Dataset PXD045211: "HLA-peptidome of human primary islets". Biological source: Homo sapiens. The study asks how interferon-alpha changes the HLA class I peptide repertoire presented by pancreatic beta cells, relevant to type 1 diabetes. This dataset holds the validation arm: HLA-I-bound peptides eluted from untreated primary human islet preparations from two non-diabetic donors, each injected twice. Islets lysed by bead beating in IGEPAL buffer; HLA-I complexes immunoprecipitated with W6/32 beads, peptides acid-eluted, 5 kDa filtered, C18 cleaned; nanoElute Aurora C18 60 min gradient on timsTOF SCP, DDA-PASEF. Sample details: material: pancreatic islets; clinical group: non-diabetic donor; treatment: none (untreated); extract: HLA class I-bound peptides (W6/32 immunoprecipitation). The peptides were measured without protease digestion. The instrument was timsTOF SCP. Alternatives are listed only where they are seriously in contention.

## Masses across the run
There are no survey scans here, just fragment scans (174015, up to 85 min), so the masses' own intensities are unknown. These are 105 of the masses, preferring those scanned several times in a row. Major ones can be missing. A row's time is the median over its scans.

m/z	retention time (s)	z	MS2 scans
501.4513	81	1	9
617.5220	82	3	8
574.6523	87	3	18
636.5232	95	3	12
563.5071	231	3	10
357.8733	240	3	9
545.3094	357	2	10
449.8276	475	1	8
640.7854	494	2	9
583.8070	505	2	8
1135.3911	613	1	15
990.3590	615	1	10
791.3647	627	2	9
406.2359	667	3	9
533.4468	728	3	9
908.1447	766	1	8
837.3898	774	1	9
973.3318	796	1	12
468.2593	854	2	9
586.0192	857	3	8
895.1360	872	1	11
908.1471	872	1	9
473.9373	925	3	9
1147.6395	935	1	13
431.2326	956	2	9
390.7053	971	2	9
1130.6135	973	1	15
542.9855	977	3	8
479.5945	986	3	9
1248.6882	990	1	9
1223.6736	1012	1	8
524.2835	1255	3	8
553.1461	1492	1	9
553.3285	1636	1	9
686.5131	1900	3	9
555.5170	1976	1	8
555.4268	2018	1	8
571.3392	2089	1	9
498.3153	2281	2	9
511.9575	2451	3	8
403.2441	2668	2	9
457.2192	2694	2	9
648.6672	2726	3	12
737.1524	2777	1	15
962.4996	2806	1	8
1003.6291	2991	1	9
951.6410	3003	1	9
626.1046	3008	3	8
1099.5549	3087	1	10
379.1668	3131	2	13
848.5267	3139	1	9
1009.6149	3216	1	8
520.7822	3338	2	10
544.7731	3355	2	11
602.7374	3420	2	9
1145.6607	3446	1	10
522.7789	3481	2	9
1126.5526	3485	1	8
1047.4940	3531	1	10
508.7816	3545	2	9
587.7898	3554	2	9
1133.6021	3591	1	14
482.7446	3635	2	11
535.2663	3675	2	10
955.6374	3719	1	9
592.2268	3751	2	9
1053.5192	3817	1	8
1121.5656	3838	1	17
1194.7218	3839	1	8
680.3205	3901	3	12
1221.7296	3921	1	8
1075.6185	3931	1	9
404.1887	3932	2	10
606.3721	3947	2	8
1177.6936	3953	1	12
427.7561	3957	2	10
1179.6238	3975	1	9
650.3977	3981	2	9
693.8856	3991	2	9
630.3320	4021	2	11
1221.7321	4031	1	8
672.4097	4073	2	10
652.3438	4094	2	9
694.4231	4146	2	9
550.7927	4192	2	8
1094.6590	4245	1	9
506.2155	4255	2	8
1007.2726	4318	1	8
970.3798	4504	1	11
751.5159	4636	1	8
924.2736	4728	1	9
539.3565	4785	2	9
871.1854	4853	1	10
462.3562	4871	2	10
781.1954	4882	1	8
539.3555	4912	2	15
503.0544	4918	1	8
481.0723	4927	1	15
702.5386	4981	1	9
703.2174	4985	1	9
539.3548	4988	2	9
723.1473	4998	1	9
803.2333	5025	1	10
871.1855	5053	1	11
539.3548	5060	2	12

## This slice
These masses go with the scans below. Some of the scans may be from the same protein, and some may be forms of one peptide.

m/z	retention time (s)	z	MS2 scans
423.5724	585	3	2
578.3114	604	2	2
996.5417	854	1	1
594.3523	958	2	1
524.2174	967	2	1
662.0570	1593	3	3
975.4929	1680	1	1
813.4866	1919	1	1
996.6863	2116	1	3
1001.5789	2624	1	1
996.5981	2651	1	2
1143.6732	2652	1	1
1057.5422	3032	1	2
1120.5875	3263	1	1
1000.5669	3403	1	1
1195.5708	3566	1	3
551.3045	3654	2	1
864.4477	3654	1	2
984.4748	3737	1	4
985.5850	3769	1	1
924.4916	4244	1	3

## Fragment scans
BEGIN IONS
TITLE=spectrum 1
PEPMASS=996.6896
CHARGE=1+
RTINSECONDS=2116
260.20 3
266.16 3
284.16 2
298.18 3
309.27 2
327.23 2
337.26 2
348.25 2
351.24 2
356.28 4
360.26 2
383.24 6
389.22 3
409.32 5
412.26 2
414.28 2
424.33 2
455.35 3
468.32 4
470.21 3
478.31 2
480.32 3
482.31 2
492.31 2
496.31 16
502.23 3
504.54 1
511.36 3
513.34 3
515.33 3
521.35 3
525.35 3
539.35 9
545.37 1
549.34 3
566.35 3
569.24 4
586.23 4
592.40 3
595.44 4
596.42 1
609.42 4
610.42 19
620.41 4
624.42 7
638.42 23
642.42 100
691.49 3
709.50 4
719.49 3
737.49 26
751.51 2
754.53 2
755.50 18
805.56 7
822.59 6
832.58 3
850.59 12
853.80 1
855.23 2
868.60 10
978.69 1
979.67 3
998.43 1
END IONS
Candidate: KLLPSVVLK
Conf.: confident, 99%
Alternative assignments: none in contention
Protein: Proheparin-binding EGF-like growth factor (HBEGF, Q99075)
Fragment annotation:
260.20,y2
545.37,y5
642.42,y6
755.50,y7
868.60,y8
539.35,b5
638.42,b6
737.49,b7
850.59,b8
624.42,y6-H2O
521.35,b5-H2O
620.41,b6-H2O
719.49,b7-H2O
832.58,b8-H2O
511.36,a5
709.50,a7
822.59,a8
978.69,parent-H2O
979.67,parent-NH3
284.16,int. PSV
298.18,int. LPS
496.31,int. PSVVL

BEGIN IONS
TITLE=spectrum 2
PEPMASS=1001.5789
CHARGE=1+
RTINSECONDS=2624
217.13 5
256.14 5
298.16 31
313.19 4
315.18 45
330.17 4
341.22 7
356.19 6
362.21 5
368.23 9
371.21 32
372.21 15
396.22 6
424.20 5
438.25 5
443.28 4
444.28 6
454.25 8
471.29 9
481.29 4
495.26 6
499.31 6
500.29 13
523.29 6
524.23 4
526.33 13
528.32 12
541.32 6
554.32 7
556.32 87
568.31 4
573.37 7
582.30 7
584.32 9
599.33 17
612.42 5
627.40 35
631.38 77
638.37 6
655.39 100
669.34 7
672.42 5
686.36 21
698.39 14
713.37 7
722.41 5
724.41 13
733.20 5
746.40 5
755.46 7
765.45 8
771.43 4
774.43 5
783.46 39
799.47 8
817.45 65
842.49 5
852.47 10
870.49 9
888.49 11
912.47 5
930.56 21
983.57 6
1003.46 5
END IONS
Candidate: ALWKGVQSL
Conf.: confident, 99%
Alternative assignments: none in contention
Protein: Integrin alpha-X (ITGAX, P20702)
Fragment annotation:
631.38,y6
817.45,y7
930.56,y8
371.21,b3
499.31,b4
556.32,b5
655.39,b6
783.46,b7
870.49,b8
799.47,y7-H2O
481.29,b4-H2O
638.37,b6-NH3
765.45,b7-H2O
852.47,b8-H2O
627.40,a6
755.46,a7
842.49,a8
983.57,parent-H2O
315.18,int. WK
372.21,int. WKG

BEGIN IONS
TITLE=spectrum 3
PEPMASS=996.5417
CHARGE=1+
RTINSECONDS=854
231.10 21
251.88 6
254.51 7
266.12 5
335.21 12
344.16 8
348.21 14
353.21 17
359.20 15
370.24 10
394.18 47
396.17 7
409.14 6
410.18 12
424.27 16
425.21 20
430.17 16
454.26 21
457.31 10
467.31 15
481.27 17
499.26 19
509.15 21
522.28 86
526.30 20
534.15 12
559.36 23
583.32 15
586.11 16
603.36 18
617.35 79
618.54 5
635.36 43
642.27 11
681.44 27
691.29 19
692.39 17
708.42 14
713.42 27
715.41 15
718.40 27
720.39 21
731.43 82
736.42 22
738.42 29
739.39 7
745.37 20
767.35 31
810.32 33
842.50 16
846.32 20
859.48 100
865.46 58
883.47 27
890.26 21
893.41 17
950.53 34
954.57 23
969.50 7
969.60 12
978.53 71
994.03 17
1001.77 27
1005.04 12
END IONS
Candidate: HQQKLTEI
Conf.: confident, 99%
Alternative assignments: none in contention
Protein: Thyroid receptor-interacting protein 11 (TRIP11, Q15643)
Fragment annotation:
603.36,y5
731.43,y6
859.48,y7
266.12,b2
394.18,b3
522.28,b4
635.36,b5
736.42,b6
865.46,b7
713.42,y6-H2O
617.35,b5-H2O
718.40,b6-H2O
978.53,parent-H2O
231.10,int. TE
370.24,int. QKL

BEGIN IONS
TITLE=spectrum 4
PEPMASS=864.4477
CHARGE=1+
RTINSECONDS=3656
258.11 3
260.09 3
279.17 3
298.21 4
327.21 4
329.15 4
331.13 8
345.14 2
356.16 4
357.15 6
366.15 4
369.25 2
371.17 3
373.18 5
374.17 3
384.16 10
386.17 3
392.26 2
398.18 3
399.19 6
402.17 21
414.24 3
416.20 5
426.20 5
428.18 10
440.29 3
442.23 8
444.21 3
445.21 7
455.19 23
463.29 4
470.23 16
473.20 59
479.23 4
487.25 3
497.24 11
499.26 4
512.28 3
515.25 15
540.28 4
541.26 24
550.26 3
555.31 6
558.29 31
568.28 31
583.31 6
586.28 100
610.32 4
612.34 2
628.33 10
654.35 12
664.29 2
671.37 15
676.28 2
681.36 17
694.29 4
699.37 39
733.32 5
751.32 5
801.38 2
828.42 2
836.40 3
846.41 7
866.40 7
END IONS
Candidate: GSDAAALLF
Conf.: confident, 99%
Alternative assignments: none in contention
Protein: Lanosterol 14-alpha demethylase (CYP51A1, Q16850)
Fragment annotation:
279.17,y2
392.26,y3
463.29,y4
260.09,b3
331.13,b4
402.17,b5
473.20,b6
586.28,b7
699.37,b8
384.16,b5-H2O
455.19,b6-H2O
568.28,b7-H2O
681.36,b8-H2O
374.17,a5
445.21,a6
558.29,a7
671.37,a8
258.11,int. DAA
298.21,int. ALL
327.21,int. AAAL
329.15,int. DAAA
345.14,int. SDAA
369.25,int. AALL

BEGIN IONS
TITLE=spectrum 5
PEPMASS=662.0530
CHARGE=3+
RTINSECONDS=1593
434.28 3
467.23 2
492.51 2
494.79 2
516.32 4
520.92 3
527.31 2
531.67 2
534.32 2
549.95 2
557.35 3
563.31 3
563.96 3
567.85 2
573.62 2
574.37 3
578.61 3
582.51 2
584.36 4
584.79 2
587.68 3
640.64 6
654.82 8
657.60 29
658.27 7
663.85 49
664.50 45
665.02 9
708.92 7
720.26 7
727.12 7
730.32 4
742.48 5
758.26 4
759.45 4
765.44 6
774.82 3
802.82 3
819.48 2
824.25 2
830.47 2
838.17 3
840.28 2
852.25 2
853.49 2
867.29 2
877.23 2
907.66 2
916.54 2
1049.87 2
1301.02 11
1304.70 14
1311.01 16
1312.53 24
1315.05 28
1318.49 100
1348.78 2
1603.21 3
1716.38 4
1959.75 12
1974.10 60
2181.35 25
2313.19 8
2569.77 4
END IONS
Candidate: none found

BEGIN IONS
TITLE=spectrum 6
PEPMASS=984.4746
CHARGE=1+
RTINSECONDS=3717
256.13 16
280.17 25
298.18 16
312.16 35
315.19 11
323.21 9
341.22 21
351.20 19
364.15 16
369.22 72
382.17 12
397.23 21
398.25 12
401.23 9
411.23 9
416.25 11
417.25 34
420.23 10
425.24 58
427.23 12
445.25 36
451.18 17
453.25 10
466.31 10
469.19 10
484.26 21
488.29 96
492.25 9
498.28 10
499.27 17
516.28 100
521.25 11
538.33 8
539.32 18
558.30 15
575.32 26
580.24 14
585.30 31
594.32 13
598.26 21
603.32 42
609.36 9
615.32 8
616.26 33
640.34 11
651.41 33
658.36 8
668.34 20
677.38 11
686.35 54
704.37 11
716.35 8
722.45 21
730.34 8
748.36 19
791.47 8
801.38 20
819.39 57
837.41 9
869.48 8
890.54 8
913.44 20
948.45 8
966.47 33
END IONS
Candidate: APSLFSTDF
Conf.: confident, 99%
Alternative assignments: none in contention
Protein: Myocardin-related transcription factor A (MRTFA, Q969V6)
Fragment annotation:
382.17,y3
469.19,y4
616.26,y5
913.44,y8
256.13,b3
369.22,b4
516.28,b5
603.32,b6
704.37,b7
819.39,b8
364.15,y3-H2O
451.18,y4-H2O
598.26,y5-H2O
351.20,b4-H2O
498.28,b5-H2O
585.30,b6-H2O
686.35,b7-H2O
801.38,b8-H2O
341.22,a4
488.29,a5
575.32,a6
966.47,parent-H2O
280.17,int. PSL-H2O
298.18,int. PSL
445.25,int. PSLF

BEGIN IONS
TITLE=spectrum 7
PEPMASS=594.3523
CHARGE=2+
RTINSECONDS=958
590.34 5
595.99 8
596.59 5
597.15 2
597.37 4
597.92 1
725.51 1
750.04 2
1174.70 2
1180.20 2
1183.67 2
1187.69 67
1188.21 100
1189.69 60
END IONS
Candidate: no confident match

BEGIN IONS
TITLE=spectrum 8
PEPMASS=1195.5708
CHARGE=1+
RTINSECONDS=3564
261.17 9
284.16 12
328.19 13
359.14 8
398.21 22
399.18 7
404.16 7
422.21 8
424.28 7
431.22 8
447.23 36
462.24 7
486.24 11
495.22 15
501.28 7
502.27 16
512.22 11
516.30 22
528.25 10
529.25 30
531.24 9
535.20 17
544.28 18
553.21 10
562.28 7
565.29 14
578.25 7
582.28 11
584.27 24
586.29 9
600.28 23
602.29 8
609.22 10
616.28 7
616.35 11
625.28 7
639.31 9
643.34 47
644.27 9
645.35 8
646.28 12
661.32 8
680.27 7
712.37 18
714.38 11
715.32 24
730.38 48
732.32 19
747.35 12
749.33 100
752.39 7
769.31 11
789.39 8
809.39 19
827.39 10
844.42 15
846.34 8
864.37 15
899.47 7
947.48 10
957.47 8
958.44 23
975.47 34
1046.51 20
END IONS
Candidate: FLADPVSNMAM
Conf.: confident, 99%
Alternative assignments: none in contention
Protein: Protein YIF1B (YIF1B, Q5BJH7)
Fragment annotation:
553.21,y5
749.33,y7
864.37,y8
261.17,b2
447.23,b4
544.28,b5
643.34,b6
730.38,b7
844.42,b8
975.47,b9
1046.51,b10
535.20,y5-H2O
732.32,y7-NH3
846.34,y8-H2O
712.37,b7-H2O
827.39,b8-NH3
957.47,b9-H2O
958.44,b9-NH3
947.48,a9
284.16,int. PVS
398.21,int. PVSN
399.18,int. DPVS
404.16,int. SNMA
529.25,int. PVSNM
600.28,int. PVSNMA

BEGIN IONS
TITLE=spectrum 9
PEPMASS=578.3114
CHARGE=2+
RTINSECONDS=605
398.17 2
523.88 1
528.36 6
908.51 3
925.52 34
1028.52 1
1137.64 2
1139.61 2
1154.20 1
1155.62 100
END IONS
Candidate: TEPNADPRKK
Conf.: tentative, 60%
Alternative assignments: none of these (tentative, 40%)
Protein: Importin-7 (IPO7, O95373), if the peptide is right
Fragment annotation:
528.36,y4
925.52,y8
908.51,y8-NH3
1155.62,parent
398.17,int. PNAD

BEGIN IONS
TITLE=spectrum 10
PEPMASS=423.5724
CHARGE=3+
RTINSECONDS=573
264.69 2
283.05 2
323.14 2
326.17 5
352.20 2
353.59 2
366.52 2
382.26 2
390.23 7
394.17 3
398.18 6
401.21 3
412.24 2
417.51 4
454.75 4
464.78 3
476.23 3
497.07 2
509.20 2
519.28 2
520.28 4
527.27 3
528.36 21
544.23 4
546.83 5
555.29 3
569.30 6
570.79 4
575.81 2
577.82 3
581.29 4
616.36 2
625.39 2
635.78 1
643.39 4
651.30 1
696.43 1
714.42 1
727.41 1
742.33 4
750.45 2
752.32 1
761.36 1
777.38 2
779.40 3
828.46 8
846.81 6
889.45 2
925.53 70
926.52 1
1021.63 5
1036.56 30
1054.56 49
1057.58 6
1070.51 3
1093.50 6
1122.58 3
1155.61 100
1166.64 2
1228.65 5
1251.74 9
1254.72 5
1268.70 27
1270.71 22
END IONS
Candidate: LTEPNADPRKK
Conf.: confident, 99%
Alternative assignments: none in contention
Protein: Importin-7 (IPO7, O95373)
Fragment annotation:
528.36,y4
264.69,y4^2
643.39,y5
714.42,y6
828.46,y7
925.53,y8
1054.56,y9
352.20,y9^3
1155.61,y10
555.29,b5
1122.58,b10
625.39,y5-H2O
696.43,y6-H2O
454.75,y8-NH3^2
1036.56,y9-H2O
519.28,y9-NH3^2
569.30,y10-H2O^2
326.17,b3-H2O
1268.70,parent
382.26,int. PRK
926.52,y8 iso1

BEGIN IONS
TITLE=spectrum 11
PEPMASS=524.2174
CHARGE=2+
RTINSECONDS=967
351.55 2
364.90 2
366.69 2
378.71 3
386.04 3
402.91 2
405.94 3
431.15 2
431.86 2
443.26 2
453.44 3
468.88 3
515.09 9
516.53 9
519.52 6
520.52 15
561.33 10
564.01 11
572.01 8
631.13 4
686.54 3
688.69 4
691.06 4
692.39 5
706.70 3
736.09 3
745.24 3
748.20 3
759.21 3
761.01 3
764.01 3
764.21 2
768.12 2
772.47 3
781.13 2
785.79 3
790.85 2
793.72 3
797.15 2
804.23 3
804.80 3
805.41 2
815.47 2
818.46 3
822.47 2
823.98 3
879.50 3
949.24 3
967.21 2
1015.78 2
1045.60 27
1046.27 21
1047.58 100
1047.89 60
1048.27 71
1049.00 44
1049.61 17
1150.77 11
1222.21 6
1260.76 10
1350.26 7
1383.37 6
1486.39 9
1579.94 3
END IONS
Candidate: no peptide assigned

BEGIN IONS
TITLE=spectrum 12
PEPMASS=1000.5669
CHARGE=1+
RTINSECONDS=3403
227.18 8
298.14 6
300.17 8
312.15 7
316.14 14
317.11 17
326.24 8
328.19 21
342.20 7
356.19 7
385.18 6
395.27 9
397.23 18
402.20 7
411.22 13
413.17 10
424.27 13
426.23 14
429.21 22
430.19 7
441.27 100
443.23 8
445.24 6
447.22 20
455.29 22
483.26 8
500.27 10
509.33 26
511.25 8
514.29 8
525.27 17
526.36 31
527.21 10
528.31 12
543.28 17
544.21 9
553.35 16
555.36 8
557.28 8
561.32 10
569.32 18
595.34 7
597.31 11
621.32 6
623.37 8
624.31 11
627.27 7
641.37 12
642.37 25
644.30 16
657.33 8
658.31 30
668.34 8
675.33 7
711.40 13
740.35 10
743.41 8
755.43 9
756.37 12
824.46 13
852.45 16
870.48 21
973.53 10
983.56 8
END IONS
Candidate: ILVDISNNL
Conf.: confident, 99%
Alternative assignments: none in contention
Protein: Metalloreductase STEAP4 (STEAP4, Q687X5)
Fragment annotation:
447.22,y4
675.33,y6
227.18,b2
326.24,b3
441.27,b4
755.43,b7
429.21,y4-H2O
430.19,y4-NH3
543.28,y5-NH3
657.33,y6-H2O
658.31,y6-NH3
756.37,y7-H2O
623.37,b6-H2O
852.45,b8-NH3
983.56,parent-NH3
328.19,int. LVD

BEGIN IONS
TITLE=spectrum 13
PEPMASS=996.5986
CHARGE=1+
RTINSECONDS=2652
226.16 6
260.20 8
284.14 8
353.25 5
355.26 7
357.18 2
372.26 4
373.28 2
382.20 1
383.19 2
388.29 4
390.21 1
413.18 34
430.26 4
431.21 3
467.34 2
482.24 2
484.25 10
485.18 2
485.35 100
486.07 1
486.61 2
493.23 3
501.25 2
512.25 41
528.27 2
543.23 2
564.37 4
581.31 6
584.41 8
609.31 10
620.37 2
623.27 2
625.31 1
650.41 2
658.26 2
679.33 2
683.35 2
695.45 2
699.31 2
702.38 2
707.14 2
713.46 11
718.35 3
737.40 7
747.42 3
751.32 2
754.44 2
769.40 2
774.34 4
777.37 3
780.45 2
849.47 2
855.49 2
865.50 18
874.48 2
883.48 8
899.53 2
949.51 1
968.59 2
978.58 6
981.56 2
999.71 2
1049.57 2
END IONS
Candidate: PWEVPKKL
Conf.: confident, 99%
Alternative assignments: none in contention
Protein: S-adenosylmethionine synthase isoform type-2 (MAT2A, P31153)
Fragment annotation:
260.20,y2
388.29,y3
485.35,y4
584.41,y5
713.46,y6
899.53,y7
284.14,b2
413.18,b3
512.25,b4
609.31,b5
737.40,b6
865.50,b7
467.34,y4-H2O
695.45,y6-H2O
484.25,a4
581.31,a5
978.58,parent-H2O
226.16,int. PK

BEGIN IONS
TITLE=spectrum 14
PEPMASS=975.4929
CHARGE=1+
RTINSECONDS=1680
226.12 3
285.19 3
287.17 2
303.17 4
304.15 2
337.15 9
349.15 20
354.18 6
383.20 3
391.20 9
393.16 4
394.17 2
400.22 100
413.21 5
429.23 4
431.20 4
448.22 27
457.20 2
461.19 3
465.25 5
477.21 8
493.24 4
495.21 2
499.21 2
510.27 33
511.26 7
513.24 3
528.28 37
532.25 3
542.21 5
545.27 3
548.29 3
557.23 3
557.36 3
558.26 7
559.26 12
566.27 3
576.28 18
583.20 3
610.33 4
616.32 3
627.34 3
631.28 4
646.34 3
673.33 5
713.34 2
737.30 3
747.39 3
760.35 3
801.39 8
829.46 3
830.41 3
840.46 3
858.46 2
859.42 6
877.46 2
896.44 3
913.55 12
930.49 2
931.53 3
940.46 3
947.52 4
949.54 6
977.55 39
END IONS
Candidate: GQYVQPQGV
Conf.: confident, 99%
Alternative assignments: none in contention
Protein: Elongation factor Ts, mitochondrial (TSFM, P43897)
Fragment annotation:
303.17,y3
400.22,y4
528.28,y5
627.34,y6
349.15,b3
448.22,b4
576.28,b5
673.33,b6
801.39,b7
383.20,y4-NH3
511.26,y5-NH3
610.33,y6-NH3
431.20,b4-NH3
558.26,b5-H2O
559.26,b5-NH3
548.29,a5
226.12,int. QP
354.18,int. QPQ
391.20,int. QYV

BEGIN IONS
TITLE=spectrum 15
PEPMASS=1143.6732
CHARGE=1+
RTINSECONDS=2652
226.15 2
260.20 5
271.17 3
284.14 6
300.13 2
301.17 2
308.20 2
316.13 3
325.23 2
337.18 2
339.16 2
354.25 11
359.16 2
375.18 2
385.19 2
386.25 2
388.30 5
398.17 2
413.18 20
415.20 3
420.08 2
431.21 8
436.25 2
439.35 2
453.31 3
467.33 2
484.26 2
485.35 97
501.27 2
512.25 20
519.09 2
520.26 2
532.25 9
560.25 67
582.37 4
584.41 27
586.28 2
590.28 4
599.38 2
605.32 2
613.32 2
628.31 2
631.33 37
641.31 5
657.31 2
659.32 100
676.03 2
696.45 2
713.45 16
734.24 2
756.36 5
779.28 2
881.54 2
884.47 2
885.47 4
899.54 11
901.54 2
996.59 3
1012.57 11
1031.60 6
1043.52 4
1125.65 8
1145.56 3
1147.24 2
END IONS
Relative to scan 13, the neutral mass is about 147.07 Da heavier. The peaks in common include that scan's y2, y3, y4, y5, y6 and y7. Shifted by that mass: that scan's b2 to 431.21 (b3 here), b3 to 560.25 (b4 here), b4 to 659.32 (b5 here), b6 to 884.47 (b7 here), b7 to 1012.57 (b8 here).
Candidate: FPWEVPKKL
Conf.: confident, 99%
Alternative assignments: none in contention
Protein: S-adenosylmethionine synthase isoform type-2 (MAT2A, P31153)
Fragment annotation:
260.20,y2
388.30,y3
485.35,y4
584.41,y5
713.45,y6
899.54,y7
996.59,y8
431.21,b3
560.25,b4
659.32,b5
756.36,b6
884.47,b7
1012.57,b8
467.33,y4-H2O
881.54,y7-H2O
641.31,b5-H2O
532.25,a4
631.33,a5
1125.65,parent-H2O
226.15,int. PK
284.14,int. PW
316.13,int. WE
325.23,int. VPK
354.25,int. PKK
413.18,int. PWE
415.20,int. WEV
453.31,int. VPKK
512.25,int. PWEV

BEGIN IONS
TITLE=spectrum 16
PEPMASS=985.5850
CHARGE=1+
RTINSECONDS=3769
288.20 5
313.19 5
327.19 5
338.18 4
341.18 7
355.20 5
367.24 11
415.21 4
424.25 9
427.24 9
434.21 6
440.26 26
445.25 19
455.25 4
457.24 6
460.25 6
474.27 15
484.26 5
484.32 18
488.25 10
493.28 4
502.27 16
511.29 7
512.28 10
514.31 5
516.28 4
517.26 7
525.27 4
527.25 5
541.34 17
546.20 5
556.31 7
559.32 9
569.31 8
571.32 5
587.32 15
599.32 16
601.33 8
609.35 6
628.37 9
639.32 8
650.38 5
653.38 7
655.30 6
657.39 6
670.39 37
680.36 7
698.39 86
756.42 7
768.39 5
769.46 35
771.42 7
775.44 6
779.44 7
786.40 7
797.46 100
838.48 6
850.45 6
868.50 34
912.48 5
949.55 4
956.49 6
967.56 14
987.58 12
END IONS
Candidate: PLFSGPVVAV
Conf.: confident, 99%
Alternative assignments: none in contention
Protein: MAX gene-associated protein (MGA, Q8IWI9)
Fragment annotation:
484.32,y5
541.34,y6
628.37,y7
775.44,y8
445.25,b4
502.27,b5
599.32,b6
698.39,b7
797.46,b8
868.50,b9
484.26,b5-H2O
779.44,b8-H2O
474.27,a5
571.32,a6
670.39,a7
769.46,a8
967.56,parent-H2O
341.18,int. SGPV
367.24,int. PVVA

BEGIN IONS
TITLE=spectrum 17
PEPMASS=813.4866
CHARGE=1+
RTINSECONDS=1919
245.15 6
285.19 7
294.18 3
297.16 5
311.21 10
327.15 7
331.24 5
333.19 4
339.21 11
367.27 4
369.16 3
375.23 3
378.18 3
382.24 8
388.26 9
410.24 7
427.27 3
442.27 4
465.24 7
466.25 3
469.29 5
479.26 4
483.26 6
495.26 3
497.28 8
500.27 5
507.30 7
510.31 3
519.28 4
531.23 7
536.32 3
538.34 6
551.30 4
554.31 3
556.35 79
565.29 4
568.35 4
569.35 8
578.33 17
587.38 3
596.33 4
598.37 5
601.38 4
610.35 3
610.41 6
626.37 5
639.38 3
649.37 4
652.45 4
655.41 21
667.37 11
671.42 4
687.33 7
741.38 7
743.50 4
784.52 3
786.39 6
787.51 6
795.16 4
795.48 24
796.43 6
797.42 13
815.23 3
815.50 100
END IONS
Candidate: ASVPAGIAK
Conf.: fairly confident, 95%
Alternative assignments: none in contention
Protein: Matrix-remodeling-associated protein 5 (MXRA5, Q9NR99)
Fragment annotation:
331.24,y3
388.26,y4
556.35,y6
655.41,y7
483.26,b6
596.33,b7
667.37,b8
442.27,y5-NH3
465.24,b6-H2O
578.33,b7-H2O
649.37,b8-H2O
568.35,a7
639.38,a8
795.48,parent-H2O
796.43,parent-NH3
410.24,int. PAGIA

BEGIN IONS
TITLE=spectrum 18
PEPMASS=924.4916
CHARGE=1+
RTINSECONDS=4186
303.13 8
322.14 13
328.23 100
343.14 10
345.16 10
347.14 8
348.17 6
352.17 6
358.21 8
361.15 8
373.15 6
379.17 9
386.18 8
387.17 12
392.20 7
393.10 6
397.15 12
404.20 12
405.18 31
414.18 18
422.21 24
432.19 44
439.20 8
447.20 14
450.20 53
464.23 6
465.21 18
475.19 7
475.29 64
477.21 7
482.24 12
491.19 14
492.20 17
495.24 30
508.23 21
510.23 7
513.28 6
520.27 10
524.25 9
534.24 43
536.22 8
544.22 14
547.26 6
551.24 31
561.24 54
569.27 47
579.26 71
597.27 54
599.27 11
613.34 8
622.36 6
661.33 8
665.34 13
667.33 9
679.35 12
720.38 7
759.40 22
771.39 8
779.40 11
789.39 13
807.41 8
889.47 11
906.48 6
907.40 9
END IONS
Candidate: GASSFFPLV
Conf.: confident, 99%
Alternative assignments: none in contention
Protein: Activin receptor type-1B (ACVR1B, P36896)
Fragment annotation:
328.23,y3
475.29,y4
622.36,y5
303.13,b4
450.20,b5
597.27,b6
807.41,b8
432.19,b5-H2O
579.26,b6-H2O
789.39,b8-H2O
422.21,a5
569.27,a6
779.40,a8
906.48,parent-H2O
322.14,int. SSF
358.21,int. FPL
392.20,int. FFP

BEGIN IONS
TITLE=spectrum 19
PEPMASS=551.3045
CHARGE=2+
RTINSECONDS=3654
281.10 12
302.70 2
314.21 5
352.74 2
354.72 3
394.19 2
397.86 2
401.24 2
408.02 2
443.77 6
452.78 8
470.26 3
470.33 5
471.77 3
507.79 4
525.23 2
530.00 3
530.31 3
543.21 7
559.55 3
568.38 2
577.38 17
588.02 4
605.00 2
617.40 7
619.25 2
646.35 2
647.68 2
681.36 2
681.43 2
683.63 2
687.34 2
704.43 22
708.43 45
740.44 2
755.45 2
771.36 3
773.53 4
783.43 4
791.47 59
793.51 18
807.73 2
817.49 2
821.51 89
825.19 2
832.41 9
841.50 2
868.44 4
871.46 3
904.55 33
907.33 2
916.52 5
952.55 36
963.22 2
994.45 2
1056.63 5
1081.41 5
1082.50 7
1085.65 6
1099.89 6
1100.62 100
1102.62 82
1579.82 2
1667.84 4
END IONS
Candidate: LRPPIMIMM
Conf.: confident, 99%
Alternative assignments: none in contention
Protein: Lanosterol 14-alpha demethylase (CYP51A1, Q16850)
Fragment annotation:
281.10,y2
394.19,y3
525.23,y4
832.41,y7
577.38,b5
708.43,b6
354.72,b6^2
821.51,b7
952.55,b8
793.51,a7

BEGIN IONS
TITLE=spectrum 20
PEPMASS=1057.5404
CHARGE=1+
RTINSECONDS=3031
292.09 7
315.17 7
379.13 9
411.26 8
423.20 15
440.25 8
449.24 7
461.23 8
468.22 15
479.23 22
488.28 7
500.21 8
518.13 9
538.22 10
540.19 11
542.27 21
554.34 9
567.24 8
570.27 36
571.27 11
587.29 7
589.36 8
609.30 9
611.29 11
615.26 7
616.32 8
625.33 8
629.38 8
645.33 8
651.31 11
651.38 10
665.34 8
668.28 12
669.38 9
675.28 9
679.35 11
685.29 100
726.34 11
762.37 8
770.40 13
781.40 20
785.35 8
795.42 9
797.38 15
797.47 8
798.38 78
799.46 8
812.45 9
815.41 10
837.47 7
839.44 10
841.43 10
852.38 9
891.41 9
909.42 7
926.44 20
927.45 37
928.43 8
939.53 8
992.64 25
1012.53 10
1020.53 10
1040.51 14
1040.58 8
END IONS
Candidate: FLDGHDLQL
Conf.: confident, 99%
Alternative assignments: none in contention
Protein: Myocardin-related transcription factor A (MRTFA, Q969V6)
Fragment annotation:
488.28,y4
625.33,y5
797.38,y7
570.27,b5
685.29,b6
798.38,b7
926.44,b8
665.34,y6-NH3
909.42,b8-NH3
542.27,a5
770.40,a7
1040.51,parent-NH3
423.20,int. LDGH
571.27,b5 iso1

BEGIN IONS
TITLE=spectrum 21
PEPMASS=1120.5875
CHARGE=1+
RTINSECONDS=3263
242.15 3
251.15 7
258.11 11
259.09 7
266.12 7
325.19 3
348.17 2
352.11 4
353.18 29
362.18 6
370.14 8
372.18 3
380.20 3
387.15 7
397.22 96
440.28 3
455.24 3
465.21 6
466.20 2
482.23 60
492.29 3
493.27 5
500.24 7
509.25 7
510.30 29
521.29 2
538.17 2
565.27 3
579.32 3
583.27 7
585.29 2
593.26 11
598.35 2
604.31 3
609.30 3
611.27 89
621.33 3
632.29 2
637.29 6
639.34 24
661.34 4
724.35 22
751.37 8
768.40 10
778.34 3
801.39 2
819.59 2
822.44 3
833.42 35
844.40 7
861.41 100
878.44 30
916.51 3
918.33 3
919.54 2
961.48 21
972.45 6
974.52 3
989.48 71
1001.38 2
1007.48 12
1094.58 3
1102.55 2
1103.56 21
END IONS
Candidate: [-17.0265]-QLQEELHQL
Conf.: fairly confident, 90%
Alternative assignments: none in contention
Protein: Thyroid receptor-interacting protein 11 (TRIP11, Q15643)
Fragment annotation:
397.22,y3
510.30,y4
639.34,y5
768.40,y6
353.18,b3
482.23,b4
611.27,b5
724.35,b6
861.41,b7
989.48,b8
242.15,y2-H2O
493.27,y4-NH3
621.33,y5-H2O
751.37,y6-NH3
878.44,y7-H2O
465.21,b4-NH3
593.26,b5-H2O
844.40,b7-NH3
972.45,b8-NH3
325.19,a3
583.27,a5
833.42,a7
961.48,a8
1102.55,parent-H2O
251.15,int. LH
258.11,int. QE
259.09,int. EE
266.12,int. HQ
362.18,int. ELH-H2O
372.18,int. EEL
380.20,int. ELH
387.15,int. QEE
500.24,int. LQEE

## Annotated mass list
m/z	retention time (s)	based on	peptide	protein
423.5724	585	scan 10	LTEPNADPRKK	IPO7
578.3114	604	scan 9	TEPNADPRKK (uncertain)	IPO7, if the peptide is right
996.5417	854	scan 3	HQQKLTEI	TRIP11
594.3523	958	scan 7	not assigned	-
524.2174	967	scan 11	not assigned	-
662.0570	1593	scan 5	not assigned	-
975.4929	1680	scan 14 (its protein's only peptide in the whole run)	GQYVQPQGV	TSFM (rests on one peptide)
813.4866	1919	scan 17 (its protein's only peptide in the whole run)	ASVPAGIAK	MXRA5 (rests on one peptide)
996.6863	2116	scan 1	KLLPSVVLK	HBEGF
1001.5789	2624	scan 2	ALWKGVQSL	ITGAX
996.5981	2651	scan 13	PWEVPKKL	MAT2A
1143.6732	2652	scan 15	FPWEVPKKL	MAT2A
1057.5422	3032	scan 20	FLDGHDLQL	MRTFA
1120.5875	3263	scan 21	[-17.0265]-QLQEELHQL	TRIP11
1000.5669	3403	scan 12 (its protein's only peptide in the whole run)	ILVDISNNL	STEAP4 (rests on one peptide)
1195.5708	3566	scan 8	FLADPVSNMAM	YIF1B
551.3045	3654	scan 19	LRPPIMIMM	CYP51A1
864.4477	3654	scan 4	GSDAAALLF	CYP51A1
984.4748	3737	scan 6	APSLFSTDF	MRTFA
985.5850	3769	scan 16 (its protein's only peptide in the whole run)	PLFSGPVVAV	MGA (rests on one peptide)
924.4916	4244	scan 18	GASSFFPLV	ACVR1B

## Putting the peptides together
- Scans 3 and 21: 2 peptides of Thyroid receptor-interacting protein 11 (TRIP11, Q15643). These scans cover residues 243-250 and 1241-1249 of its 1979 residues.
- Scans 4 and 19: 2 peptides of Lanosterol 14-alpha demethylase (CYP51A1, Q16850). These scans cover residues 116-124 and 379-387 of its 509 residues.
- Scans 6 and 20: 2 peptides of Myocardin-related transcription factor A (MRTFA, Q969V6). These scans cover residues 909-925 of its 931 residues.
- Scans 13 and 15: 2 peptides of S-adenosylmethionine synthase isoform type-2 (MAT2A, P31153). These scans cover residues 385-393 of its 395 residues.